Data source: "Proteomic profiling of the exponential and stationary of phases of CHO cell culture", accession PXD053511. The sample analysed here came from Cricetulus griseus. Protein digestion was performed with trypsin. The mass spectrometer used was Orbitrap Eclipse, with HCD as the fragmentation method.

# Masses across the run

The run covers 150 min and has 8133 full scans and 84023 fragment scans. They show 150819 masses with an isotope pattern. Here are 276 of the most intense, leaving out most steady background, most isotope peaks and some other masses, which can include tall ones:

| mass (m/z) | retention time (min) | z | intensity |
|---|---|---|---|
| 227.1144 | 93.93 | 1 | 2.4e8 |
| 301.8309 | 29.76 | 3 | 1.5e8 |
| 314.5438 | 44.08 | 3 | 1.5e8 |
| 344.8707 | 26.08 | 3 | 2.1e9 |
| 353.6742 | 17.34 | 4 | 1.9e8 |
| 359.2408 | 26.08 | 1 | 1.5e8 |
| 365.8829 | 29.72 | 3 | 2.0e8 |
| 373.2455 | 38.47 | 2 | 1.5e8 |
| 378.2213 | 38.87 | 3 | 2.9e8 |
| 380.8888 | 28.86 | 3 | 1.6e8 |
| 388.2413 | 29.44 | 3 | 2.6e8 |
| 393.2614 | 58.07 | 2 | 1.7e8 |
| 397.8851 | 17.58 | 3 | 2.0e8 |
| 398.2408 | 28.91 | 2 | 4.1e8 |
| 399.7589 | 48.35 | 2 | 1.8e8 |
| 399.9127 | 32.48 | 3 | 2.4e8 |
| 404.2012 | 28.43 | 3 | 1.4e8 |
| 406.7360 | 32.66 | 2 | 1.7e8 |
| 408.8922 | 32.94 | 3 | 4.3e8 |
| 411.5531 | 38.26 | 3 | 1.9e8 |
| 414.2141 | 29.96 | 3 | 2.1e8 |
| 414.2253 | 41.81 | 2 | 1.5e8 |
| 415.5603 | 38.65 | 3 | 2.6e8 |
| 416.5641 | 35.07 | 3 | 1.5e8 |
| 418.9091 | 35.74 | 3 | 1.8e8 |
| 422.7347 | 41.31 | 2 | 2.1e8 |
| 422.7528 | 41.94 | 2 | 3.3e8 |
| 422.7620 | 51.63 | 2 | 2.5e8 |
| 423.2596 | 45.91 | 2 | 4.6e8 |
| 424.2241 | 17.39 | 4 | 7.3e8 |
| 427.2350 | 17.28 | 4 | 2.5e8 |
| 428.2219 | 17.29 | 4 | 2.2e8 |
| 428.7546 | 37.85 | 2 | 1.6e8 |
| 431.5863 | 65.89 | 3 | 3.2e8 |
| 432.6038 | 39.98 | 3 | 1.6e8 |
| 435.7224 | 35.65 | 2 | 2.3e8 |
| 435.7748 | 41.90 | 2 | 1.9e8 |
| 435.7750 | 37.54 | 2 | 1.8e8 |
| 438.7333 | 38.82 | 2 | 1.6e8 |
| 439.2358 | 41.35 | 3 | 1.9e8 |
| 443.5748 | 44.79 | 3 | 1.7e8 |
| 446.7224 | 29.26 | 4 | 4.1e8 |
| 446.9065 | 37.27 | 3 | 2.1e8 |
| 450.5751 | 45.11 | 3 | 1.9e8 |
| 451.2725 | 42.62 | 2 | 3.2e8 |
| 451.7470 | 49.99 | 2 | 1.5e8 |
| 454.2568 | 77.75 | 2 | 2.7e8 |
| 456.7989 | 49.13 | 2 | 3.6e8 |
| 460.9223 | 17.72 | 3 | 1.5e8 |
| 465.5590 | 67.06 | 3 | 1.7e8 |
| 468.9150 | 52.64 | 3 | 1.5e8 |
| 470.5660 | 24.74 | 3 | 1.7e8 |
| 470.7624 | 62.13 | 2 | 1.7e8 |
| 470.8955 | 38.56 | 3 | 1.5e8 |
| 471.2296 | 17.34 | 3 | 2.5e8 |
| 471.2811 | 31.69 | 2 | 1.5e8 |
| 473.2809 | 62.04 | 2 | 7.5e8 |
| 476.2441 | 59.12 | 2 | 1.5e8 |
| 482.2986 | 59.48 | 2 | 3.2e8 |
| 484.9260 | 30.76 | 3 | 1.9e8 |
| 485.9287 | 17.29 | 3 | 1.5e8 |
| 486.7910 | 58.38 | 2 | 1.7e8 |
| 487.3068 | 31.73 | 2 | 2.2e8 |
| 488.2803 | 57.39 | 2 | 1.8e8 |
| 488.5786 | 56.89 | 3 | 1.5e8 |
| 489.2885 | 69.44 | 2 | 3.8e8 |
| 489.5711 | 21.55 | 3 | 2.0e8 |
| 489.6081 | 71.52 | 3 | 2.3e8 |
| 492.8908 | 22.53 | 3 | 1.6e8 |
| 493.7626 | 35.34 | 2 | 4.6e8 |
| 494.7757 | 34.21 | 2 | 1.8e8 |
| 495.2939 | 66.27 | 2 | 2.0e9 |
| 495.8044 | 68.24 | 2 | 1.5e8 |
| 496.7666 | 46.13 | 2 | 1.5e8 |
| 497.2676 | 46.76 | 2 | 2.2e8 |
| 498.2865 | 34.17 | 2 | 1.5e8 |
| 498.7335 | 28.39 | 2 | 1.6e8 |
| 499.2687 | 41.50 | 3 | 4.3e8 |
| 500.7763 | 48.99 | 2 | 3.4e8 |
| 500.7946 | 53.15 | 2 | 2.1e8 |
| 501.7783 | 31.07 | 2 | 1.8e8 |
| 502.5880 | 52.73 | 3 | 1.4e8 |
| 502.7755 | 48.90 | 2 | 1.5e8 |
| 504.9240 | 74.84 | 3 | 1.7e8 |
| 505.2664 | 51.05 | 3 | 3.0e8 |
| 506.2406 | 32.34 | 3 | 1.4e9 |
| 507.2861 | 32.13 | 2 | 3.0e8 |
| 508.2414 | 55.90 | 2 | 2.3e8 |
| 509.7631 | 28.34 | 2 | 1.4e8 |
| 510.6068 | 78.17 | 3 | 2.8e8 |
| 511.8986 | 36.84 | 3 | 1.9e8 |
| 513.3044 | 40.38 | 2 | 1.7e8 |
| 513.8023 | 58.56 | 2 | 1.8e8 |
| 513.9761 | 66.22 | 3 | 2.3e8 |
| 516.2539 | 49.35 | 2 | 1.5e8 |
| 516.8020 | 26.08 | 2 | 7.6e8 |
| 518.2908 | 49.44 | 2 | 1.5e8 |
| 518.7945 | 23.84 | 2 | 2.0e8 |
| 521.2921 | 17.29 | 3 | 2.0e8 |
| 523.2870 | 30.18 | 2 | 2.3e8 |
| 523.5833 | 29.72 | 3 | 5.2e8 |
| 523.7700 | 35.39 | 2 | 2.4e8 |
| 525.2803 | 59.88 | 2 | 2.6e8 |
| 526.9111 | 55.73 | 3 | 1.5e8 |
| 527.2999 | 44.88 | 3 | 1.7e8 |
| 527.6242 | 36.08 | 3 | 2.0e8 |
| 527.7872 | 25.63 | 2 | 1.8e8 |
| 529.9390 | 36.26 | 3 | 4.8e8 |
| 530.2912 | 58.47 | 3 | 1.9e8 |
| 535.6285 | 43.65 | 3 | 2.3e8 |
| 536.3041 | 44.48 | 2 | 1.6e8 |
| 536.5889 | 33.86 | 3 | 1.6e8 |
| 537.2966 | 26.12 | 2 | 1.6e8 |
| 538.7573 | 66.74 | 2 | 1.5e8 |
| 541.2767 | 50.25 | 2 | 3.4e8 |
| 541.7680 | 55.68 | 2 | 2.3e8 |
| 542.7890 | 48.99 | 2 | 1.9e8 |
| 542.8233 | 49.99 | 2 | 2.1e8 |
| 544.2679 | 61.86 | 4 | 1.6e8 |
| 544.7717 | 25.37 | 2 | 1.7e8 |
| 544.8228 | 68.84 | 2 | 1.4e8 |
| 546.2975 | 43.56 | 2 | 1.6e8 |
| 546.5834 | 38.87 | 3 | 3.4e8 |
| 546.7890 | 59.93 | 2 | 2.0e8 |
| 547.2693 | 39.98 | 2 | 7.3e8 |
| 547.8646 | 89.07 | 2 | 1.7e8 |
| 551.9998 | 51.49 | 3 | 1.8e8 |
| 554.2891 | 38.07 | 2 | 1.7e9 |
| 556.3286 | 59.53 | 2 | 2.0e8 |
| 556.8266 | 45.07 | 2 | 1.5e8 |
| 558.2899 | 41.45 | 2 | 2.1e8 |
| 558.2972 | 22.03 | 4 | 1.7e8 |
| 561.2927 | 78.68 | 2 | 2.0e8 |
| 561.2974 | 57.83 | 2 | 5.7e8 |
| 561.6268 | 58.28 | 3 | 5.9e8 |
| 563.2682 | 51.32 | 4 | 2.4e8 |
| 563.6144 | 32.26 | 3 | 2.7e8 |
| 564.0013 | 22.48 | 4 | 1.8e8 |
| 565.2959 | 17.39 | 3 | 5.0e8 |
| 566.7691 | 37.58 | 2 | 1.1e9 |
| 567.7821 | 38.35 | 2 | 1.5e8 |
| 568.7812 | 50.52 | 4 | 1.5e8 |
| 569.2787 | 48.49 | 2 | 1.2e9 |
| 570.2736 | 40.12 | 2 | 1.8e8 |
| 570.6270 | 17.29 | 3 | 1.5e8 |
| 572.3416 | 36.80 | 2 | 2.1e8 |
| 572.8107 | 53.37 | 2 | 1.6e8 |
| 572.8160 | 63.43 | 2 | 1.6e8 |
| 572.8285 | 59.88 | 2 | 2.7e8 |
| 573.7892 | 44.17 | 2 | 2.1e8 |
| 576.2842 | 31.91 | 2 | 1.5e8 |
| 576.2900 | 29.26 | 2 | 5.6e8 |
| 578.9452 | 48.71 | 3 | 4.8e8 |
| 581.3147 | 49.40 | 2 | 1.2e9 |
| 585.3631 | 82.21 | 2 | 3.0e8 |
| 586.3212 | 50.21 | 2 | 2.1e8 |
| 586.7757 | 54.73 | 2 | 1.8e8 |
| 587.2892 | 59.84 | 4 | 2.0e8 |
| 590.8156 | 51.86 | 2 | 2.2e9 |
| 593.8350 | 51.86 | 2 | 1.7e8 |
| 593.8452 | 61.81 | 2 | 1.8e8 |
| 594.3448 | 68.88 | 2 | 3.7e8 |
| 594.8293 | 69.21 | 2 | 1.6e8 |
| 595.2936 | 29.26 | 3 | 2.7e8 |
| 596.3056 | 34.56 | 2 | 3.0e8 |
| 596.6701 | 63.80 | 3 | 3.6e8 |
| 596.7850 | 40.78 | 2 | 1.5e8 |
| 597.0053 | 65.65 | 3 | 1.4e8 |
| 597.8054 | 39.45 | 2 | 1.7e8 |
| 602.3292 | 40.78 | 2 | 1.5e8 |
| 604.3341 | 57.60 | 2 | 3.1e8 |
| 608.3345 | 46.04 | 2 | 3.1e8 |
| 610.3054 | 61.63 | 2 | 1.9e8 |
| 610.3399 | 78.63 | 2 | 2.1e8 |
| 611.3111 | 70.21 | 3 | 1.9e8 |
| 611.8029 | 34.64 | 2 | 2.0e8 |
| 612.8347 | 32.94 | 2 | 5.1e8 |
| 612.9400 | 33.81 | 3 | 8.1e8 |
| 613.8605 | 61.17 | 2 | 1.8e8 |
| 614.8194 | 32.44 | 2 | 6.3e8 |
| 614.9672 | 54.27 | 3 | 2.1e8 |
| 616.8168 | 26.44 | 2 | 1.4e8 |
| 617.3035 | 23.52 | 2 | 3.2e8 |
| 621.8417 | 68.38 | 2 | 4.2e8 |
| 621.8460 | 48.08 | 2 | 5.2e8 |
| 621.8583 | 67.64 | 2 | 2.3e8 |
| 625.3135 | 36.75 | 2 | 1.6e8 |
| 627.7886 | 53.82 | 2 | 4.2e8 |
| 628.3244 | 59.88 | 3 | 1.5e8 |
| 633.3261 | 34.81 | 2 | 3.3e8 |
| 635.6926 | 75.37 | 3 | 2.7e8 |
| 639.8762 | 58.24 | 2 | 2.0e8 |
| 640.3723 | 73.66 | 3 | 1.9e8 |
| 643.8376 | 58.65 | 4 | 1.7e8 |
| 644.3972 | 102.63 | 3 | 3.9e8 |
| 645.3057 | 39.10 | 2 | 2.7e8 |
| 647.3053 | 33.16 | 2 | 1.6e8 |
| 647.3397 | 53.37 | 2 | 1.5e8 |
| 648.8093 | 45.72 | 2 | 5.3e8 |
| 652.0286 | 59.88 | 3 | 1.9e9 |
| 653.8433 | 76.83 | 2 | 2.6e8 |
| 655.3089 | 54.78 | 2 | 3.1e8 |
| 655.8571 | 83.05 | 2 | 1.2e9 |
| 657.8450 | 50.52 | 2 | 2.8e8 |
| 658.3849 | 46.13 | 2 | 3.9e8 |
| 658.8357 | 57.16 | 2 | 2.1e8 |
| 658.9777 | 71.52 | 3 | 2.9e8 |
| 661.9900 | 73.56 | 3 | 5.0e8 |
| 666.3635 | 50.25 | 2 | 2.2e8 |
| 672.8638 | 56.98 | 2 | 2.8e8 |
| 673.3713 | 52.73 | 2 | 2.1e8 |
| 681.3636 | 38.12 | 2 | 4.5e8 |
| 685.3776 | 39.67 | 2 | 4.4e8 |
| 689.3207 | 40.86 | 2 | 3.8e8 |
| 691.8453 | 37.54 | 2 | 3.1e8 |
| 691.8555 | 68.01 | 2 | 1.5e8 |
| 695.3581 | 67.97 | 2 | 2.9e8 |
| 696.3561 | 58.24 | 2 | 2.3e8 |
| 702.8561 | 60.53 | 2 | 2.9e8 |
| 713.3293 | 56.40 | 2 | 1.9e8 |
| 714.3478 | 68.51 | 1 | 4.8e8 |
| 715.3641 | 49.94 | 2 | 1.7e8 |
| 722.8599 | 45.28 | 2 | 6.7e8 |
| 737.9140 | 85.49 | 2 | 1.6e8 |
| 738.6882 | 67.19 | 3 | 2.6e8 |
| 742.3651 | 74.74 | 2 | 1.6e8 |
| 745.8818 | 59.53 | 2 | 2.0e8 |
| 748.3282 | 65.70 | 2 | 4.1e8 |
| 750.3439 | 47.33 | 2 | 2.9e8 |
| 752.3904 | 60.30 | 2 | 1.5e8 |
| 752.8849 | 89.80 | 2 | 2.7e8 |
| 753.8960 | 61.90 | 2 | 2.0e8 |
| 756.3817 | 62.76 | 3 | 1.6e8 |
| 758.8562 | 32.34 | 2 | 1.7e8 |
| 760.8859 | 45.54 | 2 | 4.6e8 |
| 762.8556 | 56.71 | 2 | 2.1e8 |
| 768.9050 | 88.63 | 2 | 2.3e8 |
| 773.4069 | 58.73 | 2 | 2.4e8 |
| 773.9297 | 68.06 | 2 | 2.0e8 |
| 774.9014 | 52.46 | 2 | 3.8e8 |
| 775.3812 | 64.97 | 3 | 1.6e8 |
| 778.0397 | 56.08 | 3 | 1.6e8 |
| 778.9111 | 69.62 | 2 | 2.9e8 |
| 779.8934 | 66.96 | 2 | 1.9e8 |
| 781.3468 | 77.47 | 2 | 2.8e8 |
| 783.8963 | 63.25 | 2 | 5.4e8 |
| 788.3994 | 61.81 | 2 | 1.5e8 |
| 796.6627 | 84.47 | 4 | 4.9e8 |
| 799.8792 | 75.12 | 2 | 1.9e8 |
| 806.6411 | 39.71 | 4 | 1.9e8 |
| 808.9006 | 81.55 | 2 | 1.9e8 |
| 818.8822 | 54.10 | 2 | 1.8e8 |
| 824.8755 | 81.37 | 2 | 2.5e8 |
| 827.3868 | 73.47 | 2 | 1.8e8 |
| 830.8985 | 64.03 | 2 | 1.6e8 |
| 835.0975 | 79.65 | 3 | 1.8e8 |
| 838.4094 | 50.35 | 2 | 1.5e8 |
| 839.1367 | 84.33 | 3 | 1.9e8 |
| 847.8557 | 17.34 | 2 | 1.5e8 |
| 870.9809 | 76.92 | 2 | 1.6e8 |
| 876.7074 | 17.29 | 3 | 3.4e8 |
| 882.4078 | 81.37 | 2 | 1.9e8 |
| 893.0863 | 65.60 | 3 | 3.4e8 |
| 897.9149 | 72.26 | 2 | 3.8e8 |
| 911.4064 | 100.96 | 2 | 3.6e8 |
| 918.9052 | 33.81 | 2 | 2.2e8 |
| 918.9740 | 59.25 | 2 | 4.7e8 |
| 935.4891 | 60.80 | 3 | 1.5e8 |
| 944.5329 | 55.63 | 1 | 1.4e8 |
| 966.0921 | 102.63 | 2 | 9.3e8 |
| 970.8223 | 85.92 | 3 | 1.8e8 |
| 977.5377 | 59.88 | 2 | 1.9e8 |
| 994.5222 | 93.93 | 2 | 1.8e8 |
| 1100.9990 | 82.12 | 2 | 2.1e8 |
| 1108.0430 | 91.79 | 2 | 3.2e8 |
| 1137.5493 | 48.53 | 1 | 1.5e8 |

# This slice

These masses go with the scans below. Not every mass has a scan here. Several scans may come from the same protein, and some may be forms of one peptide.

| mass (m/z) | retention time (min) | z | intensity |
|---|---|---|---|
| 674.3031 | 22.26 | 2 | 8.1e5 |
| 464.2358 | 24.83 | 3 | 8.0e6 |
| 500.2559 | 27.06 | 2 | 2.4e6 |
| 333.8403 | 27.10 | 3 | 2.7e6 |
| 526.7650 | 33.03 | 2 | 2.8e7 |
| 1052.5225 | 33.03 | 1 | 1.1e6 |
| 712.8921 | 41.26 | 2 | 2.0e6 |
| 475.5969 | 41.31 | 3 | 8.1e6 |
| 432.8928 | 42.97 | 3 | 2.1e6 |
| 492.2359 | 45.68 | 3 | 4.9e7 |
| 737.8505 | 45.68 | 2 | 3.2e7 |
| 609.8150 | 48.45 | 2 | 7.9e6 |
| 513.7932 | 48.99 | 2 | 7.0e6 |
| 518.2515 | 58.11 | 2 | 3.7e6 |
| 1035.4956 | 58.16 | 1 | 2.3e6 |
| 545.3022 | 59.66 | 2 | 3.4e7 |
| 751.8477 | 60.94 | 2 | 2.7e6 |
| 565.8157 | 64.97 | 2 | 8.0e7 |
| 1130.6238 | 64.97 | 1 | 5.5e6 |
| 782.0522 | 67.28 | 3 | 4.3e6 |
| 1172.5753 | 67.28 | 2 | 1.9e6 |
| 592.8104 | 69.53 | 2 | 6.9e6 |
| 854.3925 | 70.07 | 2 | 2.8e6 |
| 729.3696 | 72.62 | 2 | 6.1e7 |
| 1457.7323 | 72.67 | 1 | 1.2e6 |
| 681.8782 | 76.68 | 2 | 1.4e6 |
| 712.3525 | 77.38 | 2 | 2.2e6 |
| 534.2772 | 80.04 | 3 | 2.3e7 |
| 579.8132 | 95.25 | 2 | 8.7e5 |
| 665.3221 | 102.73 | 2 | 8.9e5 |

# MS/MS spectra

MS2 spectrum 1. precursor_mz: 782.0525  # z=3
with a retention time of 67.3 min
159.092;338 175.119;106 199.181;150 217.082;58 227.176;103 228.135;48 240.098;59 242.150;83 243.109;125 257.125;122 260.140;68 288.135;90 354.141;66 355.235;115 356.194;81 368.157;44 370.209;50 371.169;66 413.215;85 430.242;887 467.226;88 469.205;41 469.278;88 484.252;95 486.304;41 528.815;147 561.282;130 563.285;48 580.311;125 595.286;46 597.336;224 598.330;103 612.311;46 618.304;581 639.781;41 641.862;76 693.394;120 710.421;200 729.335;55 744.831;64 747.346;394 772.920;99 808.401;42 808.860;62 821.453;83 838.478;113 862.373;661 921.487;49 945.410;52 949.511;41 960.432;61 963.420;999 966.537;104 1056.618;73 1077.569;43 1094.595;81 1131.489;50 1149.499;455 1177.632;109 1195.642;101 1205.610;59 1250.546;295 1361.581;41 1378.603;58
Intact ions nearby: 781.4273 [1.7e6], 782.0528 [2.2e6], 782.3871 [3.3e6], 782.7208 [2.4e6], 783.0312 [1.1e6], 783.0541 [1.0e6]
Peptide call: LLQNQIQQQTWTDEGMPSAR
Certainty: almost certain, 99%
Competing matches: none in contention
Labelled peaks:
immonium W 159.09
y1 175.12
a2 199.18
TD internal 217.08
b2 227.18
LQ internal 242.15
QN internal 243.11
QQ internal 257.13
TW-CO internal 260.14
TW internal 288.14
b3 355.24
LQN internal 356.19
QIQ internal 370.21
QNQ internal 371.17
y4-NH3 413.22
y4 430.24
b4 469.28
LQNQ internal 484.25
y5 561.28
b5-NH3 580.31
b5 597.34
y6 618.30
b6-NH3 693.39
b6 710.42
y7-H2O 729.34
y13-H2O^2 744.83
y7 747.35
y14-H2O^2 808.86
b7-NH3 821.45
b7 838.48
y8 862.37
y9-H2O 945.41
b8-NH3 949.51
y9 963.42
b8 966.54
b9-NH3 1077.57
b9 1094.60
y10-H2O 1131.49
y10 1149.50
b10-H2O 1177.63
b10 1195.64
y11 1250.55
y12-NH3 1361.58
y12 1378.60

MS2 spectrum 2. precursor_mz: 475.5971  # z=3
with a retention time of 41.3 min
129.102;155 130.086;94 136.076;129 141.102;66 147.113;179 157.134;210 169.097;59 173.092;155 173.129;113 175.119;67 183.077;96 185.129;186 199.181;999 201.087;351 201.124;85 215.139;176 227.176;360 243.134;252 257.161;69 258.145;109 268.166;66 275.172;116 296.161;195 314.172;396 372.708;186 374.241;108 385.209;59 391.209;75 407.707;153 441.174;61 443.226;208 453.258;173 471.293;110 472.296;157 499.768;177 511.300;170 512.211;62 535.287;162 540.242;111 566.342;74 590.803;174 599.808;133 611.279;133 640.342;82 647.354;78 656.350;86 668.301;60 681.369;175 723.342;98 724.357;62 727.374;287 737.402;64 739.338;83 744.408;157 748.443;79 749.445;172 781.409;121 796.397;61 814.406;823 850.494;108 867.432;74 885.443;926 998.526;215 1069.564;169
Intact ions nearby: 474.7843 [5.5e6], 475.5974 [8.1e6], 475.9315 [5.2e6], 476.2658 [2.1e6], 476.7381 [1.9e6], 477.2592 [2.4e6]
Peptide call: ILEALASSEHVQK
Certainty: almost certain, 99%
Competing matches: none in contention
Labelled peaks:
y1-H2O 129.10
y1-NH3 130.09
y1 147.11
AL-CO internal 157.13
EA-CO internal 173.09
EA-H2O internal 183.08
AL internal 185.13
a2 199.18
EA internal 201.09
LE-CO internal 215.14
b2 227.18
LE internal 243.13
y2-H2O 257.16
y2-NH3 258.15
y2 275.17
LEA-H2O internal 296.16
LEA internal 314.17
y3 374.24
EALA internal 385.21
y7^2 407.71
SSEH internal 441.17
y8^2 443.23
y9^2 499.77
y4 511.30
y10^2 535.29
y11-H2O^2 590.80
y11^2 599.81
y5 640.34
y12^2 656.35
y6 727.37
y7-H2O 796.40
y7 814.41
y8-H2O 867.43
y8 885.44
y9 998.53
y10 1069.56

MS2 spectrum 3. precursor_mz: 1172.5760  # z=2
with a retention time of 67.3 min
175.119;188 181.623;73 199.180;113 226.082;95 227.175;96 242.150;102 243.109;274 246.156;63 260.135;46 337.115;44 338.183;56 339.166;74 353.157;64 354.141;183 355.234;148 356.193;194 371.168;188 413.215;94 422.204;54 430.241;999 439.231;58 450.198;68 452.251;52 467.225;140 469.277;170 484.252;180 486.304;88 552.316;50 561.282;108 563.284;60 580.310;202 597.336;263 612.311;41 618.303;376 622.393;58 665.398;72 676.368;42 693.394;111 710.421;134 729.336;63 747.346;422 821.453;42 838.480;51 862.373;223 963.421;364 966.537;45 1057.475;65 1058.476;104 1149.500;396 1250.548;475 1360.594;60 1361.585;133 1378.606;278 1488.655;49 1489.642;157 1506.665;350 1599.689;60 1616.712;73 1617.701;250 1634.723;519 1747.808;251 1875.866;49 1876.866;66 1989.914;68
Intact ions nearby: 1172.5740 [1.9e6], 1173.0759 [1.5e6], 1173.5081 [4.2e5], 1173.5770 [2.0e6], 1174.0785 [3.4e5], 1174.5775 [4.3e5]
The same neutral mass as scan 1, at another charge and at about the same time. Shared peaks include that scan's y5, y6, y7, y8, y9, y10, y11 and y12.
Peptide call: LLQNQIQQQTWTDEGMPSAR
Certainty: almost certain, 99%
Competing matches: none in contention
Labelled peaks:
y1 175.12
a2 199.18
b2 227.18
LQ internal 242.15
QN internal 243.11
y2 246.16
b3 355.23
LQN internal 356.19
QNQ internal 371.17
y4-NH3 413.22
y4 430.24
b4-NH3 452.25
b4 469.28
LQNQ internal 484.25
y5 561.28
b5-NH3 580.31
b5 597.34
y6 618.30
b6-NH3 693.39
b6 710.42
y7-H2O 729.34
y7 747.35
b7-NH3 821.45
b7 838.48
y8 862.37
y9 963.42
b8 966.54
y10 1149.50
y11 1250.55
y12-H2O 1360.59
y12-NH3 1361.59
y12 1378.61
y13-H2O 1488.66
y13-NH3 1489.64
y13 1506.67
y14-H2O 1616.71
y14-NH3 1617.70
y14 1634.72
y15 1747.81
y16 1875.87
y16 13C 1876.87
y17 1989.91

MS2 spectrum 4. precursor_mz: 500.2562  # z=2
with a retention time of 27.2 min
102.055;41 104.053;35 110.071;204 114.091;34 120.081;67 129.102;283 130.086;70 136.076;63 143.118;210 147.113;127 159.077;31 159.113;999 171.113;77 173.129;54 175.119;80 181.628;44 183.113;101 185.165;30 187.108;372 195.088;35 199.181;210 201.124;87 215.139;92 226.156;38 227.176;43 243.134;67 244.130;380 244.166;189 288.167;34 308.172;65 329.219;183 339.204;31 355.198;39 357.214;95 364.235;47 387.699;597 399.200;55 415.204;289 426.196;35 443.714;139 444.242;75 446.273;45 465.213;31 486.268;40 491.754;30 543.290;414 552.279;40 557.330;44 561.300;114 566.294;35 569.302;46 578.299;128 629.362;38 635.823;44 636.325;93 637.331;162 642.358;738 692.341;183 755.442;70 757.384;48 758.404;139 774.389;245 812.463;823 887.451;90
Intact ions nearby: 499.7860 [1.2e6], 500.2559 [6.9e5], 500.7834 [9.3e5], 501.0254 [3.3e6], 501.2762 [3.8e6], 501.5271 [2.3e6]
Peptide call: LGHMDLASR
Certainty: almost certain, 99%
Competing matches: none in contention
Labelled peaks:
immonium M 104.05
immonium H 110.07
a2 143.12
b2 171.11
y1 175.12
b3 308.17
y7^2 415.20
y8^2 443.71
y4 446.27
y5-H2O 543.29
y5 561.30
y6 692.34
Probable second peptide in the scan: SVGIVGNQPK (2+, m/z 499.79): y1 147.11, b2 187.11, b3 244.13, y2 244.17, b4 357.21, y4 486.27, y6 642.36, y7 755.44, y8 812.46

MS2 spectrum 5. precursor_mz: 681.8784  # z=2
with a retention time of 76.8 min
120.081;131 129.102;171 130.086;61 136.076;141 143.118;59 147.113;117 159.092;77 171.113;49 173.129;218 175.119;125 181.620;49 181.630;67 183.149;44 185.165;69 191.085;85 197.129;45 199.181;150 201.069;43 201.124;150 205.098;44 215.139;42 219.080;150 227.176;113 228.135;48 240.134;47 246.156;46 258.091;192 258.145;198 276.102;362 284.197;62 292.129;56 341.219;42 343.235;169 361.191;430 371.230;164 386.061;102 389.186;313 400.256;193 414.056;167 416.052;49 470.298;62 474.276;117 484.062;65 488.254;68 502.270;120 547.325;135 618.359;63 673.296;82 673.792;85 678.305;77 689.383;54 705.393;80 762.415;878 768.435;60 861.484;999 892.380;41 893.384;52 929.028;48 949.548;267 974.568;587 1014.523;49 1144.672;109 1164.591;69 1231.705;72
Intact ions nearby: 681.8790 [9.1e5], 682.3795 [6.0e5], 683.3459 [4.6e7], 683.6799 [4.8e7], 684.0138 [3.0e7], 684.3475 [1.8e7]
Peptide call: MSGLIVGSAFGPVK
Certainty: almost certain, 99%
Competing matches: none in contention
Labelled peaks:
immonium F 120.08
y1-H2O 129.10
y1-NH3 130.09
GL-CO internal 143.12
y1 147.11
GL internal 171.11
a2 191.09
PV internal 197.13
LI-CO internal 199.18
b2-H2O 201.07
FG internal 205.10
b2 219.08
LI internal 227.18
SGL-H2O internal 240.13
b3-H2O 258.09
SGL internal 258.15
b3 276.10
GLI internal 284.20
y3 343.24
a4 361.19
SGLI internal 371.23
b4 389.19
y4 400.26
a5 474.28
b5 502.27
y5 547.33
y6 618.36
y7 705.39
y8 762.42
y9 861.48
y10 974.57
y12 1144.67
y13 1231.71

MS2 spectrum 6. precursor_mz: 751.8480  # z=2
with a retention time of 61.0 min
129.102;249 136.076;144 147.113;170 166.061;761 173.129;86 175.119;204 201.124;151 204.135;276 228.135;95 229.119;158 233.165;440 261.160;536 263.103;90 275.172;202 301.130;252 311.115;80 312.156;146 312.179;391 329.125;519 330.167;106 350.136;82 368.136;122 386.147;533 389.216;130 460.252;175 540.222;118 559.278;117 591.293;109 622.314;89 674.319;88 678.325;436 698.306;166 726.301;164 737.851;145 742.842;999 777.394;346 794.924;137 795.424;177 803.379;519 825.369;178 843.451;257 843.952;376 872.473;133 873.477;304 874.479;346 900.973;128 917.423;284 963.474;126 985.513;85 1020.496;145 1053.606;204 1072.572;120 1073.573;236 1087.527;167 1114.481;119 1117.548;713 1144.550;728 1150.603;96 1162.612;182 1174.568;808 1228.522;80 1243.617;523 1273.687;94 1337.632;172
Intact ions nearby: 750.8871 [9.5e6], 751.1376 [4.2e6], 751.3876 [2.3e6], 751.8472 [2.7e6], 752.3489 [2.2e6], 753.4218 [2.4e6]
Peptide call: (+27.99)-HYGPGWVSMANAGK
Certainty: highly likely, 85%
Competing matches: something else, less likely, 15%
Labelled peaks:
y1-H2O 129.10
immonium Y 136.08
y1 147.11
b1 166.06
y2 204.14
y3 275.17
a2 301.13
b2-H2O 311.12
b2 329.13
b3-H2O 368.14
b3 386.15
y4 389.22
y5 460.25
b5 540.22
y11^2 559.28
y6 591.29
y7 678.33
a6 698.31
b6 726.30
prec-H2O^2 742.84
y8 777.39
b7 825.37
y9 963.47
y10 1020.50
b10 1114.48
y11 1117.55
y12 1174.57
b11 1228.52
y13 1337.63

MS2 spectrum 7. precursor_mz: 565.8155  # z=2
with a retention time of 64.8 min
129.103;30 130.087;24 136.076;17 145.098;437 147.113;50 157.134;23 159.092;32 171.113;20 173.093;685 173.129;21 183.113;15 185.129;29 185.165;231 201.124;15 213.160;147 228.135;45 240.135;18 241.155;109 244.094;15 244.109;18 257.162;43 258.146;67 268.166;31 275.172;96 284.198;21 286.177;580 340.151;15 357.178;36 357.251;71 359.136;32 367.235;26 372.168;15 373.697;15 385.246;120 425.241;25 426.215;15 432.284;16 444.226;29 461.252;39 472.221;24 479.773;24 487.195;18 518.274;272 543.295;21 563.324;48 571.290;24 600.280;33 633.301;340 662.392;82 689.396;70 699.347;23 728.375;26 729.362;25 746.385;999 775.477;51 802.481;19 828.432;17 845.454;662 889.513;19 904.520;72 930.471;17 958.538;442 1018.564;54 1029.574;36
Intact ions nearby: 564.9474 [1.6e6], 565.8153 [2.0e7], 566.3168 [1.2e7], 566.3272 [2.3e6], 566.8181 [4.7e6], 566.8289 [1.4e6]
Peptide call: TALVLDGWQK
Certainty: almost certain, 99%
Competing matches: none in contention
Labelled peaks:
y1-H2O 129.10
y1-NH3 130.09
a2 145.10
y1 147.11
AL-CO internal 157.13
immonium W 159.09
b2 173.09
AL internal 185.13
LV-CO internal 185.17
LV internal 213.16
GW internal 244.11
y2-H2O 257.16
y2-NH3 258.15
b3-H2O 268.17
y2 275.17
ALV internal 284.20
b3 286.18
a4 357.25
DGW internal 359.14
b4-H2O 367.24
GWQ internal 372.17
y6^2 373.70
b4 385.25
y3-NH3 444.23
y3 461.25
LDGW internal 472.22
y8^2 479.77
DGWQ internal 487.20
y4 518.27
y5 633.30
y6-H2O 728.38
y6-NH3 729.36
y6 746.39
y7-NH3 828.43
y7 845.45
y8 958.54
y9 1029.57

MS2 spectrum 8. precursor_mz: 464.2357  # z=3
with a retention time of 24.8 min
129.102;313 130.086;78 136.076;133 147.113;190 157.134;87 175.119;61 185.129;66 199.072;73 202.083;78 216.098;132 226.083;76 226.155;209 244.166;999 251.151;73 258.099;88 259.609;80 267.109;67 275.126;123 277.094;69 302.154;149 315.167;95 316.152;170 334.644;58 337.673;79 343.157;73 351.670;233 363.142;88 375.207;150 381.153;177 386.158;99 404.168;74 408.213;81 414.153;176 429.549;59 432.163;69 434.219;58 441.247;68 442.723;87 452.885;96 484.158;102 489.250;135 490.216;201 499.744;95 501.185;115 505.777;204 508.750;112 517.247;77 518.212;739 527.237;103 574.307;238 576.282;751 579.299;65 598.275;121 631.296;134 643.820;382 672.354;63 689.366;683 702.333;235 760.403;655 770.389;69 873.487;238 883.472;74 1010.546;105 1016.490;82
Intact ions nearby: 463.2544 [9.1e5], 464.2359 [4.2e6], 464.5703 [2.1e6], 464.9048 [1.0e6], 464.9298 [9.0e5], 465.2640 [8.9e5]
Peptide call: NEHHIALSNMPK
Certainty: almost certain, 99%
Competing matches: none in contention
Labelled peaks:
y1-H2O 129.10
y1-NH3 130.09
y1 147.11
IA-CO internal 157.13
IA internal 185.13
SN internal 202.08
a2 216.10
b2-H2O 226.08
y2-H2O 226.16
y2 244.17
HI internal 251.15
b4^2 259.61
EH internal 267.11
HH internal 275.13
LSN internal 315.17
b5^2 316.15
b6-NH3^2 343.16
b6^2 351.67
b3-H2O 363.14
y3 375.21
b3 381.15
EHH-H2O internal 386.16
EHH internal 404.17
b7^2 408.21
b8-H2O^2 442.72
y4 489.25
a4 490.22
b9-H2O^2 499.74
b4-NH3 501.19
y9^2 505.78
b9^2 508.75
b4 518.21
y10^2 574.31
y5 576.28
b5 631.30
y6 689.37
b6 702.33
y7 760.40
y8 873.49
y9 1010.55
b9 1016.49

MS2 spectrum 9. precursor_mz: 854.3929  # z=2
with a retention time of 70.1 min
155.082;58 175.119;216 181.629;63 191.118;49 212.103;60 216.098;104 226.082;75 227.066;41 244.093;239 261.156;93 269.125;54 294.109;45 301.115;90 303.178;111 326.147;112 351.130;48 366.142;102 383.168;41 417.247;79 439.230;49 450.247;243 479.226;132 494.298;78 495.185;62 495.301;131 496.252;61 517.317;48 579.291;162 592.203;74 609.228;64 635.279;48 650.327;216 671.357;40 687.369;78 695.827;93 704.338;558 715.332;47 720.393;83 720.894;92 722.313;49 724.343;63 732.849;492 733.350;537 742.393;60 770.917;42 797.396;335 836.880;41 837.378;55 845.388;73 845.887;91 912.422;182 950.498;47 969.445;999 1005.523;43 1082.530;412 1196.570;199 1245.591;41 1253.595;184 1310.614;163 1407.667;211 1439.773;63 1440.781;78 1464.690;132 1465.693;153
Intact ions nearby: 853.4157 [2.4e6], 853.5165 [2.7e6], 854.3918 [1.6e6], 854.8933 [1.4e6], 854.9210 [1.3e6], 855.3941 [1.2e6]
Peptide call: NEGPGGNLGDFAEFQR
Certainty: almost certain, 99%
Competing matches: none in contention
Labelled peaks:
GP internal 155.08
y1 175.12
GPG internal 212.10
a2 216.10
b2-H2O 226.08
b2-NH3 227.07
b2 244.09
GPGG internal 269.13
b3 301.12
y2 303.18
PGGN internal 326.15
PGGNL internal 439.23
y3 450.25
b6-NH3 495.19
PGGNLG internal 496.25
y4 579.29
b7-NH3 609.23
y5 650.33
y13-NH3^2 695.83
y13^2 704.34
b8-NH3 722.31
y14^2 732.85
y14^2 13C 733.35
y6 797.40
prec-H2O^2 845.39
prec-H2O^2 13C 845.89
y7 912.42
y8 969.45
y9 1082.53
y10 1196.57
y11 1253.60
y12 1310.61
y13 1407.67
y14 1464.69
y14 13C 1465.69

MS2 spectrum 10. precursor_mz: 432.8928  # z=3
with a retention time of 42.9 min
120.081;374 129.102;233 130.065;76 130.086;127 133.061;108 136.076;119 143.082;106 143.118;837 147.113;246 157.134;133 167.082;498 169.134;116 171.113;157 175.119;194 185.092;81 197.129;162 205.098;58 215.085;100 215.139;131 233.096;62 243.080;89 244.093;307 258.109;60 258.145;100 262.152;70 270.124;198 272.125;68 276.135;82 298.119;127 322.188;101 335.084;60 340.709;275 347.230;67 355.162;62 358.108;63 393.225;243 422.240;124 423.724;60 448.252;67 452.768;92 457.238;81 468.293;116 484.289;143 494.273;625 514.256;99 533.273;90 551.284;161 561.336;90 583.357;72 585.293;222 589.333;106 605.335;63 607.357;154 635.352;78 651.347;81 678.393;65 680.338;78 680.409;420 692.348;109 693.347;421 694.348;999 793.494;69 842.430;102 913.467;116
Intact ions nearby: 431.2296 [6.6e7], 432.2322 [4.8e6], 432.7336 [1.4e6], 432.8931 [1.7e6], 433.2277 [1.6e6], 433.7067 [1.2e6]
Peptide call: EMDQLPVHSIK
Certainty: almost certain, 99%
Competing matches: none in contention
Labelled peaks:
y1-H2O 129.10
y1-NH3 130.09
y1 147.11
a2 233.10
b2-H2O 243.08
y6^2 340.71
y3 347.23
b3-H2O 358.11
y8-NH3^2 452.77
y4 484.29
y5 583.36
y6 680.41
y7 793.49

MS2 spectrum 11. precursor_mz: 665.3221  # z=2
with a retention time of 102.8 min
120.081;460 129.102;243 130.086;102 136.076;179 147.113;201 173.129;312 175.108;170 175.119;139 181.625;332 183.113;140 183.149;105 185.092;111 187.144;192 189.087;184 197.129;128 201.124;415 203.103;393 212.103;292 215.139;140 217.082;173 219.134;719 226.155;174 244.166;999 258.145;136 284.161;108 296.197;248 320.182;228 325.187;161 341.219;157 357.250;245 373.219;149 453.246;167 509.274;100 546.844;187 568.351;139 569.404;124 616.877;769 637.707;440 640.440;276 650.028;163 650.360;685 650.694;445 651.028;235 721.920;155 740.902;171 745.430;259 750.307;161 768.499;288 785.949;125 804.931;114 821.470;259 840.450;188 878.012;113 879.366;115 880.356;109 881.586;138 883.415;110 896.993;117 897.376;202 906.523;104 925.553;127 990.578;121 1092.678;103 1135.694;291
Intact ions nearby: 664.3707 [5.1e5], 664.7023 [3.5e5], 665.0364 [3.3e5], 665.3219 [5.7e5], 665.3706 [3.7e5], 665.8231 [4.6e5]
Peptide call: DTNGSQFFITTV
Certainty: highly likely, 85%
Competing matches: something else, less likely, 15%
Labelled peaks:
immonium F 120.08
a2 189.09
y2-H2O 201.12
b2 217.08
y2 219.13
y3 320.18
b7 750.31
b8-H2O 879.37
b8-NH3 880.36
b8 897.38

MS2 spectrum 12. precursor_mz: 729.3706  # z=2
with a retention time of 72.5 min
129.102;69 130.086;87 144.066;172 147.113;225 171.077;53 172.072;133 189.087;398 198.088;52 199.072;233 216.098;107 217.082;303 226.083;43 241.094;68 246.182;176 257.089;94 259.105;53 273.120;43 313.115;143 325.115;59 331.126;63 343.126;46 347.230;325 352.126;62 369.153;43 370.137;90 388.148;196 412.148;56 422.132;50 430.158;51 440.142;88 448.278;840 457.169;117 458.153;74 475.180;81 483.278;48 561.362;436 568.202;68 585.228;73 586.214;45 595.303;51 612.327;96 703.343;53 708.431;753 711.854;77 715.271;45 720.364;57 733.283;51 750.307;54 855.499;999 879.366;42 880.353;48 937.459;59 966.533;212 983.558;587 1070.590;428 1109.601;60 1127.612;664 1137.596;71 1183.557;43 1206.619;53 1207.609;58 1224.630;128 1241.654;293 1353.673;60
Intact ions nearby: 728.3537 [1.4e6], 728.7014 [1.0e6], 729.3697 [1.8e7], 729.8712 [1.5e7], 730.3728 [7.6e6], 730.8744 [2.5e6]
Relative to scan 11, the neutral mass is about 128.10 Da heavier. The peaks in common include scan 11's b2 and b7. Moved by the same mass: that scan's y2 to 347.23 (y3 here), y3 to 448.28 (y4 here).
Peptide call: DTNGSQFFITTVK
Certainty: almost certain, 99%
Competing matches: none in contention
Labelled peaks:
y1-H2O 129.10
y1-NH3 130.09
y1 147.11
NG internal 172.07
a2 189.09
TN-H2O internal 198.09
b2-H2O 199.07
TN internal 216.10
b2 217.08
NGS-H2O internal 241.09
y2 246.18
NGS internal 259.11
TNG internal 273.12
b3-H2O 313.12
b3 331.13
y3 347.23
b4-H2O 370.14
b4 388.15
y4 448.28
b5-H2O 457.17
b5-NH3 458.15
b5 475.18
y8-H2O^2 483.28
y5 561.36
b6-H2O 585.23
b6-NH3 586.21
y11-H2O^2 612.33
y6 708.43
prec-H2O^2 720.36
b7-NH3 733.28
b7 750.31
y7 855.50
b8-H2O 879.37
b8-NH3 880.35
y8-NH3 966.53
y8 983.56
y9 1070.59
y10-H2O 1109.60
y10 1127.61
y11-NH3 1224.63
y11 1241.65

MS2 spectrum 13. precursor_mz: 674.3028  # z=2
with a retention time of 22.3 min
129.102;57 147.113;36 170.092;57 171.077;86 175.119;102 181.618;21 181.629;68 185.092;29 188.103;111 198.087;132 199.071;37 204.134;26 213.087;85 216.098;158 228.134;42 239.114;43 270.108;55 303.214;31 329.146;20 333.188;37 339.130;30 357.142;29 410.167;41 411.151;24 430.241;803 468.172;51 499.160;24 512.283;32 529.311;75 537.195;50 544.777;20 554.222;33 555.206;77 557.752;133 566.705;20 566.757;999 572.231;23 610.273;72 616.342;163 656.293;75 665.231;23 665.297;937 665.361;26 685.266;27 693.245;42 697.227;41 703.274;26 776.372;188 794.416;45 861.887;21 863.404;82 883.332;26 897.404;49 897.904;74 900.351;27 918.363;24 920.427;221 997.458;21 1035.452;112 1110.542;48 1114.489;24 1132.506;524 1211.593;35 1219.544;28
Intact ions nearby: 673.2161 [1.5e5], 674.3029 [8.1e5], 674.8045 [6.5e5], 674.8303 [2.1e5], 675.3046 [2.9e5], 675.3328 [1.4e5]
Peptide call: QSPDGSC(+57.02)SVPSAR
Certainty: almost certain, 99%
Competing matches: none in contention
Labelled peaks:
y1 175.12
SP internal 185.09
a2 188.10
b2-H2O 198.09
b2-NH3 199.07
PD internal 213.09
b2 216.10
PDG internal 270.11
y3 333.19
SPDG internal 357.14
b4-H2O 410.17
b4-NH3 411.15
y4 430.24
b5-NH3 468.17
y5-NH3 512.28
y5 529.31
b6-H2O 554.22
b6-NH3 555.21
y11-H2O^2 557.75
y11^2 566.76
b6 572.23
y12^2 610.27
y6 616.34
prec-H2O^2 665.30
y7 776.37
y8 863.40
b9-H2O 900.35
b9 918.36
y9 920.43
y10 1035.45
y11-H2O 1114.49
y11 1132.51
y12 1219.54

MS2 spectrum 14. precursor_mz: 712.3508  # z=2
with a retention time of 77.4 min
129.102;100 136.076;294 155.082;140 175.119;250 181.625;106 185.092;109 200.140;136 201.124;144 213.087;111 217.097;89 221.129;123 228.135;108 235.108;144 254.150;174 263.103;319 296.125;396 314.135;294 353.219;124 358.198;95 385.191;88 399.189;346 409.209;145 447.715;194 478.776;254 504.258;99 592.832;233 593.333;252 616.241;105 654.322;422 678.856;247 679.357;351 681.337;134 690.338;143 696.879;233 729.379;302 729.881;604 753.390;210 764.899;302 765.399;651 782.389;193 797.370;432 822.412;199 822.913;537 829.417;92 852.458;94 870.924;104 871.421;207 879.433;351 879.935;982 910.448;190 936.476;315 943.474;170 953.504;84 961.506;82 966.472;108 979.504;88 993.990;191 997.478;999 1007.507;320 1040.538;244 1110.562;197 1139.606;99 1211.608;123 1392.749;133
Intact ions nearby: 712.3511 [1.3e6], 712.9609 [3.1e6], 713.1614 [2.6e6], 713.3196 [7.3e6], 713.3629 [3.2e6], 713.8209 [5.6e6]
Peptide call: DPTISQTFMLDR
Certainty: almost certain, 99%
Competing matches: none in contention
Labelled peaks:
y1 175.12
a2 185.09
b2 213.09
b3-H2O 296.13
b3 314.14
b4-H2O 409.21
y5 681.34
y6 782.39
y7 910.45
y8 997.48
y9 1110.56
y10 1211.61
Probable second peptide in the scan: RPHDYQPLPGMSENPSVYVPGVVSTVVPDSAHK (5+, m/z 712.76): y6 654.32, y7 753.39, b6 797.37, y8 852.46, y9 953.50, b8 1007.51, y10 1040.54, y11 1139.61, y14 1392.75

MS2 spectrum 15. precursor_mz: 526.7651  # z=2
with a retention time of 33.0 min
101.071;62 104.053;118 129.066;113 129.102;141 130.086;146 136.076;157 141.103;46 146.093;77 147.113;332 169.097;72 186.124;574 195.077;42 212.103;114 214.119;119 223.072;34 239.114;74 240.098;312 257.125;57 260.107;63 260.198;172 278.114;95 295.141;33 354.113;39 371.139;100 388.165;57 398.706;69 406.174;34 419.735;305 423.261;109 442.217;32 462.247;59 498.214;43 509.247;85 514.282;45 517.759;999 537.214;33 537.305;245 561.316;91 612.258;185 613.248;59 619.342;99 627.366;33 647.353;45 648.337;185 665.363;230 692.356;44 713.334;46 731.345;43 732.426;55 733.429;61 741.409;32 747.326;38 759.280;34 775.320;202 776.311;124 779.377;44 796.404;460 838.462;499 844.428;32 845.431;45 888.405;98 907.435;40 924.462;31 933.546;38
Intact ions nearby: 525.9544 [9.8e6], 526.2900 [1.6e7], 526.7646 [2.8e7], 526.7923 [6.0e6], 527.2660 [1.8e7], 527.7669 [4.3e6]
Peptide call: QQMQNYLK
Certainty: almost certain, 99%
Competing matches: none in contention
Labelled peaks:
a1 101.07
immonium M 104.05
y1-H2O 129.10
y1-NH3 130.09
immonium Y 136.08
y1 147.11
b2-H2O 239.11
b2-NH3 240.10
b2 257.13
QM internal 260.11
y2 260.20
NY internal 278.11
b3-NH3 371.14
b3 388.17
y6^2 398.71
QNY internal 406.17
y3 423.26
b4-H2O 498.21
prec-H2O^2 517.76
MQNY internal 537.21
y4 537.31
b5-H2O 612.26
y5-NH3 648.34
y5 665.36
b6-H2O 775.32
b6-NH3 776.31
y6-NH3 779.38
y6 796.40
b7-H2O 888.41
y7-NH3 907.44
y7 924.46
Probable second peptide in the scan: RGNNTTSLLSQSVAK (3+, m/z 525.95): b4 442.22, y6 619.34, b7 731.35, y7 732.43, b8 844.43

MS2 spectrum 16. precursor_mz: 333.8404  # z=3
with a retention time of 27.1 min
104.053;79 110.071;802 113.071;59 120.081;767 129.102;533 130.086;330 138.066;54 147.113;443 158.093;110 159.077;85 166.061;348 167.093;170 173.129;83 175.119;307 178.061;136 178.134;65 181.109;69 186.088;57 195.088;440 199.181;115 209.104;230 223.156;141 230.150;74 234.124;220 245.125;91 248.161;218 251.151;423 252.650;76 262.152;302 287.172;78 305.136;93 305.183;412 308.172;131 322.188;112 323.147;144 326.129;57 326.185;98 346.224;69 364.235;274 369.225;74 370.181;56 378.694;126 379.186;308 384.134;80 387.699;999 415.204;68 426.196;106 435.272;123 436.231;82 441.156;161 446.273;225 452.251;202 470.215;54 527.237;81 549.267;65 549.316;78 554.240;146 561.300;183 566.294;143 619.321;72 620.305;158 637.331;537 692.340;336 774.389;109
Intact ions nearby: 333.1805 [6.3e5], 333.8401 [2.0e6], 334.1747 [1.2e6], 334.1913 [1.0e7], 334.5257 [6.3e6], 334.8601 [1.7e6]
The same neutral mass as scan 4, at another charge and at about the same time. Recurring here: that scan's b3, y1, y4, y5, y6 and y7^2.
Peptide call: LGHMDLASR
Certainty: almost certain, 99%
Competing matches: none in contention
Labelled peaks:
immonium M 104.05
immonium H 110.07
y1-NH3 158.09
y1 175.12
y2-NH3 245.13
y2 262.15
b3 308.17
GHM internal 326.13
HMD internal 384.13
y7^2 415.20
GHMD internal 441.16
y4 446.27
b5 554.24
y5 561.30
y6 692.34
Probable second peptide in the scan: LIHANFGTK (3+, m/z 334.19): y1 147.11, y2 248.16, y3 305.18, b3 364.24, b4 435.27, y4 452.25, b5 549.32, y5 566.29, y6 637.33, y7 774.39

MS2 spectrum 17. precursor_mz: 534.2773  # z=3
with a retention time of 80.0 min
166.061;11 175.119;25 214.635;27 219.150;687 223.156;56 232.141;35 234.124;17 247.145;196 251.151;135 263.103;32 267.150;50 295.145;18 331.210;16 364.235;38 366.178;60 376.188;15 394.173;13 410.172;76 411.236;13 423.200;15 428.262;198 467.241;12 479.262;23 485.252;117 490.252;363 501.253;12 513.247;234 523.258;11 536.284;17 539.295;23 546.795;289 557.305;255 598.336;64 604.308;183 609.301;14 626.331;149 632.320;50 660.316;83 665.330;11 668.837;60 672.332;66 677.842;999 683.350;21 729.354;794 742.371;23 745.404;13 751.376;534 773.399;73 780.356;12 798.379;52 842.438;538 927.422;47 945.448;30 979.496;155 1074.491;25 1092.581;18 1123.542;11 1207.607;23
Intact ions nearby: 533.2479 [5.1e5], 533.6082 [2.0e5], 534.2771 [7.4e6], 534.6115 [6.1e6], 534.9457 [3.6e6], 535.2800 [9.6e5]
Peptide call: VFFDLHIGDEPVGR
Certainty: almost certain, 99%
Competing matches: none in contention
Labelled peaks:
y1 175.12
y4^2 214.64
a2 219.15
LH-CO internal 223.16
y2 232.14
b2 247.15
LH internal 251.15
FD internal 263.10
FF-CO internal 267.15
FF internal 295.15
y3 331.21
LHI internal 364.24
DLH internal 366.18
FDL internal 376.19
FFD internal 410.17
y4-NH3 411.24
HIGD internal 423.20
y4 428.26
DLHI internal 479.26
y9^2 490.25
y13^3 501.25
FDLH internal 513.25
FFDL internal 523.26
y5-H2O 539.30
y10^2 546.80
y5 557.31
y11^2 604.31
y12-H2O^2 668.84
y6 672.33
y12^2 677.84
y7 729.35
y13-H2O^2 742.37
y13^2 751.38
y8 842.44
y9 979.50
y10 1092.58
y11 1207.61

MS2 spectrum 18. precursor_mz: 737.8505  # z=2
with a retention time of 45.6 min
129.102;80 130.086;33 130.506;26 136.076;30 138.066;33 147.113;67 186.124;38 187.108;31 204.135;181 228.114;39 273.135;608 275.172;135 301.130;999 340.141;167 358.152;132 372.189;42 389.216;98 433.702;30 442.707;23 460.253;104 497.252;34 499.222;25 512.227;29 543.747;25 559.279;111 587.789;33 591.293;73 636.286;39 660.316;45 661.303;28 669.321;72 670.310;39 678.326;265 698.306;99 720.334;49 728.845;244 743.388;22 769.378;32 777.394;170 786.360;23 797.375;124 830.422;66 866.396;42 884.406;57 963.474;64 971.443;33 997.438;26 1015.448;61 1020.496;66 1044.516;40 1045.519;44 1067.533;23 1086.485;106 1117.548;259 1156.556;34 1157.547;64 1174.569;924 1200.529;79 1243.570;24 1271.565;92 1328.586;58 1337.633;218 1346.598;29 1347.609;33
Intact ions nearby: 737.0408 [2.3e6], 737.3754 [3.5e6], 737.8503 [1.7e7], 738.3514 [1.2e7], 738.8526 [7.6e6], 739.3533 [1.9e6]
Against scan 6, the neutral mass is about 27.99 Da lighter. Recurring here: that scan's y7, y8, y9, y10, y11, y11^2, y12 and y13. Shifted by that mass: scan 6's b2 to 301.13, b3 to 358.15, b5 to 512.23, b6 to 698.31, b7 to 797.38.
Peptide call: HYGPGWVSMANAGK
Certainty: almost certain, 99%
Competing matches: none in contention
Labelled peaks:
y1-H2O 129.10
y1-NH3 130.09
immonium Y 136.08
y1 147.11
y2-H2O 186.12
y2-NH3 187.11
y2 204.14
a2 273.14
y3 275.17
b2 301.13
b3-H2O 340.14
b3 358.15
y4-NH3 372.19
y4 389.22
b8-H2O^2 433.70
b8^2 442.71
y5 460.25
b9-H2O^2 499.22
b5 512.23
b10^2 543.75
y11^2 559.28
y12^2 587.79
y6 591.29
b12^2 636.29
y7-H2O 660.32
y7-NH3 661.30
y13^2 669.32
a6 670.31
y7 678.33
b6 698.31
prec-H2O^2 728.85
a7 769.38
y8 777.39
b7 797.38
b8-H2O 866.40
b8 884.41
y9 963.47
b9-H2O 997.44
b9 1015.45
y10 1020.50
b10 1086.49
y11 1117.55
y12-H2O 1156.56
y12-NH3 1157.55
y12 1174.57
b11 1200.53
a12 1243.57
b12 1271.57
b13 1328.59
y13 1337.63

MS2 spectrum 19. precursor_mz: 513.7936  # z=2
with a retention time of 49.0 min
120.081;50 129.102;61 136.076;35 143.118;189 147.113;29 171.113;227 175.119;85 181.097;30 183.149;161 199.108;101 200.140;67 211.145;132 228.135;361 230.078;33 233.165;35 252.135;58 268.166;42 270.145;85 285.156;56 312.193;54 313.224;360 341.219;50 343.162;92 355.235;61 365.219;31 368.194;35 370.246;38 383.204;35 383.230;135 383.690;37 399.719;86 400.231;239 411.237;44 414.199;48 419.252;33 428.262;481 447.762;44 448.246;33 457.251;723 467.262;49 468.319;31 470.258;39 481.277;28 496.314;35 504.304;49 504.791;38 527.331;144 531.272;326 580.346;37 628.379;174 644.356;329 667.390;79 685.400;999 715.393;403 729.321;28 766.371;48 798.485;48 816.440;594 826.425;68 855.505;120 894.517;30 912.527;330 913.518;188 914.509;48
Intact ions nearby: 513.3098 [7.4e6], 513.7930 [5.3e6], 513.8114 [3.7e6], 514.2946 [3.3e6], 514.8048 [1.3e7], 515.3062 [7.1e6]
Peptide call: LPTAIMPQR
Certainty: almost certain, 99%
Competing matches: none in contention
Labelled peaks:
y1 175.12
a2 183.15
b2 211.15
PTA-H2O internal 252.14
PTA internal 270.15
b3 312.19
a4 355.24
b4-H2O 365.22
y3-NH3 383.20
b4 383.23
y7-H2O^2 399.72
y3 400.23
y8-H2O^2 448.25
y8^2 457.25
a5 468.32
b5 496.31
prec-H2O^2 504.79
y4 531.27
y5 644.36
y6 715.39
y7 816.44

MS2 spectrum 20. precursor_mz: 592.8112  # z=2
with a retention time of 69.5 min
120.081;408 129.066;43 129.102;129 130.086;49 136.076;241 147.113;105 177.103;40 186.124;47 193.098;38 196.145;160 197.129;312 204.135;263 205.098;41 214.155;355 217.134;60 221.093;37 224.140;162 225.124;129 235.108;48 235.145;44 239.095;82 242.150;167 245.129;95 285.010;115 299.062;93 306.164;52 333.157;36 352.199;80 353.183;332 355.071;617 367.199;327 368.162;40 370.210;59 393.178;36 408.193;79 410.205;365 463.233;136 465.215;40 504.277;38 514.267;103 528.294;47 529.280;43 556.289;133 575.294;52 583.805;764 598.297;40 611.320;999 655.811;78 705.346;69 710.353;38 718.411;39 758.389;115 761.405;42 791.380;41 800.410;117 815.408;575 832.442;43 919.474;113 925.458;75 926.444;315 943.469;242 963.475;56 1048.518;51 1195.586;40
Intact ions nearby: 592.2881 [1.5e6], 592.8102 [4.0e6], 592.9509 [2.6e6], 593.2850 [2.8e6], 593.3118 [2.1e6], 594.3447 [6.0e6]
Peptide call: no peptide assigned

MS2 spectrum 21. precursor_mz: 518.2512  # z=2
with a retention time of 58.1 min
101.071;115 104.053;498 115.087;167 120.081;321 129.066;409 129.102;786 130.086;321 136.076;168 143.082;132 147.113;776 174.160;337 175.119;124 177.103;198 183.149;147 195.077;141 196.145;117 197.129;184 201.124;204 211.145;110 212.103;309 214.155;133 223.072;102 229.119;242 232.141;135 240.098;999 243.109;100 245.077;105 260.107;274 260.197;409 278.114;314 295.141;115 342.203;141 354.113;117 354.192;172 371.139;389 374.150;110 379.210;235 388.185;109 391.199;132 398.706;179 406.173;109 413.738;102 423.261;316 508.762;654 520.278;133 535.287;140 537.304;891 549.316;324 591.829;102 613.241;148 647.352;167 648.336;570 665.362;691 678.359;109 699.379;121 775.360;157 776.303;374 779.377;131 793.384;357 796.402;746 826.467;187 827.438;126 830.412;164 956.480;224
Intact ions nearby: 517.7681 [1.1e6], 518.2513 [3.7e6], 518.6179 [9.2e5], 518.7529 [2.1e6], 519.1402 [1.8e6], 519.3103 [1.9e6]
Against scan 15, this peptide measures about 17.03 Da lighter. Shared peaks include that scan's y1, y2, y3, y4, y5, y6 and y6^2. Shifted by that mass: scan 15's b2 to 240.10, b3 to 371.14.
Peptide call: (-17.03)-QQMQNYLK
Certainty: almost certain, 99%
Competing matches: none in contention
Labelled peaks:
immonium Q 101.07
immonium M 104.05
y1-H2O 129.10
y1-NH3 130.09
immonium Y 136.08
y1 147.11
a2 212.10
b2-NH3 223.07
b2 240.10
QN internal 243.11
QM internal 260.11
y2 260.20
NY internal 278.11
b3-NH3 354.11
b3 371.14
MQN internal 374.15
NYL internal 391.20
y6^2 398.71
QNY internal 406.17
y3 423.26
y4-NH3 520.28
y4 537.30
b5 613.24
y5-NH3 648.34
y5 665.36
b6 776.30
y6-NH3 779.38
y6 796.40

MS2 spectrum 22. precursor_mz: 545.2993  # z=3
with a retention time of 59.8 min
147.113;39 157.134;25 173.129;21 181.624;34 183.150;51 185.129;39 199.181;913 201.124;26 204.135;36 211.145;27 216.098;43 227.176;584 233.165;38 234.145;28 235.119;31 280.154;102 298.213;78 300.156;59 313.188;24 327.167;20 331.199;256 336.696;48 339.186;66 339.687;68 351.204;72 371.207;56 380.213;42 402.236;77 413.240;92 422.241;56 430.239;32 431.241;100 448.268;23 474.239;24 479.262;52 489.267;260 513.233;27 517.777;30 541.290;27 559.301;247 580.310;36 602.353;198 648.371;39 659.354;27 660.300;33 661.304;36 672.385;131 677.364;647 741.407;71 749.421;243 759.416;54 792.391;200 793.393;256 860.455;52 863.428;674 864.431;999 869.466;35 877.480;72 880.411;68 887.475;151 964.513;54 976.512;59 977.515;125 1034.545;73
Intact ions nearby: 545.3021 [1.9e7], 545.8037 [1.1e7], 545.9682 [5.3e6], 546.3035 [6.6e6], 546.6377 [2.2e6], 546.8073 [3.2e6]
Peptide call: none found
Some peaks fit a peptide that may have been co-isolated: HPPVQLSQFISAPSK (3+, m/z 545.97): y1 147.11, y2 234.15, b2 235.12, y3 331.20, y4 402.24, b4 431.24, y5 489.27, b5 559.30, y6 602.35, b6 672.39, y7 749.42, b7 759.42, y8 877.48, b8 887.48, y9 964.51, b9 1034.55

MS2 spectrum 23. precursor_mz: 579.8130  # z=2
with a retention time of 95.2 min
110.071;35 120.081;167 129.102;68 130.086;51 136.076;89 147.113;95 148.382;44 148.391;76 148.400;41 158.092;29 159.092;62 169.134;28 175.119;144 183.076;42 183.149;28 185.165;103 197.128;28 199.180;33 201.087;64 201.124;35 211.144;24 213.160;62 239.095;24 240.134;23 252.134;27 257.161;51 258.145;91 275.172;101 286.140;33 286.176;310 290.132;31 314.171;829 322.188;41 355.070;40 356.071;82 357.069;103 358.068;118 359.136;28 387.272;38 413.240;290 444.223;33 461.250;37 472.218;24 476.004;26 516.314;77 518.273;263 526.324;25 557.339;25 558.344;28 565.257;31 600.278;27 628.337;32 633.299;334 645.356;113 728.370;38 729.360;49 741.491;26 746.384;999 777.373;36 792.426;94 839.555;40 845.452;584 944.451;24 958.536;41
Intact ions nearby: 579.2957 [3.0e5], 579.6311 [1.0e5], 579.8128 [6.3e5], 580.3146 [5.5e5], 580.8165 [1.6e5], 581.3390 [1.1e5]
Against scan 7, this peptide measures about 27.99 Da heavier. Shared peaks include that scan's y1, y2, y3, y4, y5, y6, y7 and y8. Shifted by that mass: scan 7's b2 to 201.09, b3 to 314.17, b4 to 413.24.
Peptide call: (+27.99)-TALVLDGWQK
Certainty: more likely than not, 80%
Competing matches: T(+27.99)ALVLDGWQK, less likely, 5%
The peaks do not settle the modification site.
Labelled peaks, assuming the first:
y1-H2O 129.10
y1-NH3 130.09
y1 147.11
immonium W 159.09
b2-H2O 183.08
LV-CO internal 185.17
b2 201.09
LV internal 213.16
y2-H2O 257.16
y2-NH3 258.15
y2 275.17
LDG internal 286.14
a3 286.18
b3 314.17
DGW internal 359.14
b4 413.24
y3-NH3 444.22
y3 461.25
LDGW internal 472.22
y4 518.27
b5 526.32
y5 633.30
y6-H2O 728.37
y6-NH3 729.36
y6 746.38
y7 845.45
y8 958.54

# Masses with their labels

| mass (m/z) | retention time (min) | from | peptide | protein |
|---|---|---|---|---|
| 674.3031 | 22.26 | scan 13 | QSPDGSC(+57.02)SVPSAR | Leucyl-cystinyl aminopeptidase (A0A061IDG6) |
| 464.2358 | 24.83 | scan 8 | NEHHIALSNMPK | Leucyl-cystinyl aminopeptidase (A0A061IDG6) |
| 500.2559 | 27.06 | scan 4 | LGHMDLASR | Leucyl-cystinyl aminopeptidase (A0A061IDG6) |
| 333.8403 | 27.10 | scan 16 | LGHMDLASR | Leucyl-cystinyl aminopeptidase (A0A061IDG6) |
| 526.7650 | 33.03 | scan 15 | QQMQNYLK | Cd63 |
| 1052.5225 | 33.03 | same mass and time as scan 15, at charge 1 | QQMQNYLK | Cd63 |
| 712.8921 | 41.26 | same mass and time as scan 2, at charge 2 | ILEALASSEHVQK | Leucyl-cystinyl aminopeptidase (A0A061IDG6) |
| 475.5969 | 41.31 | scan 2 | ILEALASSEHVQK | Leucyl-cystinyl aminopeptidase (A0A061IDG6) |
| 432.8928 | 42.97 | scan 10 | EMDQLPVHSIK | Gtf3c4 |
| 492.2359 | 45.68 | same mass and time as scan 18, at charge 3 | HYGPGWVSMANAGK | Ppib |
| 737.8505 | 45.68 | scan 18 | HYGPGWVSMANAGK | Ppib |
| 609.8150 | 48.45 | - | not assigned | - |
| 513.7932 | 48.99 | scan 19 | LPTAIMPQR | Leucyl-cystinyl aminopeptidase (A0A061IDG6) |
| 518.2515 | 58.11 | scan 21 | (-17.03)-QQMQNYLK | Cd63 |
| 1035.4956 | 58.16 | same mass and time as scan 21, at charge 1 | (-17.03)-QQMQNYLK | Cd63 |
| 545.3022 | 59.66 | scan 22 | not assigned | - |
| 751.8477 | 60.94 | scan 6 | (+27.99)-HYGPGWVSMANAGK | Ppib |
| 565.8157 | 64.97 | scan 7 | TALVLDGWQK | Cd63 |
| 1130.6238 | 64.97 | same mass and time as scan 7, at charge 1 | TALVLDGWQK | Cd63 |
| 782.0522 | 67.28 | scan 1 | LLQNQIQQQTWTDEGMPSAR | Leucyl-cystinyl aminopeptidase (A0A061IDG6) |
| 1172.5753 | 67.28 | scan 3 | LLQNQIQQQTWTDEGMPSAR | Leucyl-cystinyl aminopeptidase (A0A061IDG6) |
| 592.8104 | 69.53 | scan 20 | not assigned | - |
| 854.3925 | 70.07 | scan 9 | NEGPGGNLGDFAEFQR | Gtf3c4 |
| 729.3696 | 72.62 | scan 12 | DTNGSQFFITTVK | Ppib |
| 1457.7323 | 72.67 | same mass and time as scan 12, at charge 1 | DTNGSQFFITTVK | Ppib |
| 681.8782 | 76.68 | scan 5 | MSGLIVGSAFGPVK | Gtf3c4 |
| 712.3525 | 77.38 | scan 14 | DPTISQTFMLDR | Gtf3c4 |
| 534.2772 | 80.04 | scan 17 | VFFDLHIGDEPVGR | Ppib |
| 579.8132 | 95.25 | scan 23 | (+27.99)-TALVLDGWQK (site uncertain) | Cd63 |
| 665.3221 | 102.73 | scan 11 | DTNGSQFFITTV | Ppib |

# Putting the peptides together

- Scans 1, 2, 3, 4, 8, 13, 16 and 19: 6 peptides of Leucyl-cystinyl aminopeptidase (H671_2g6297, A0A061IDG6). These scans cover residues 131-143, 202-210, 356-367, 816-824, 832-851 and 927-939 of its 1059 residues.
- Scans 5, 9, 10 and 14: 4 peptides of General transcription factor 3C polypeptide 4 (Gtf3c4, G3IFQ2). These scans cover residues 134-145, 222-237, 324-337 and 361-371 of its 817 residues.
- Scans 6, 11, 12, 17 and 18: 4 peptides of Peptidyl-prolyl cis-trans isomerase (Ppib, G3H533). These scans cover residues 46-59 and 132-158 of its 216 residues.
- Scans 7, 15, 21 and 23: 2 peptides of Tetraspanin (Cd63, A0A3L7IIT8). These scans cover residues 121-128 and 132-141 of its 238 residues.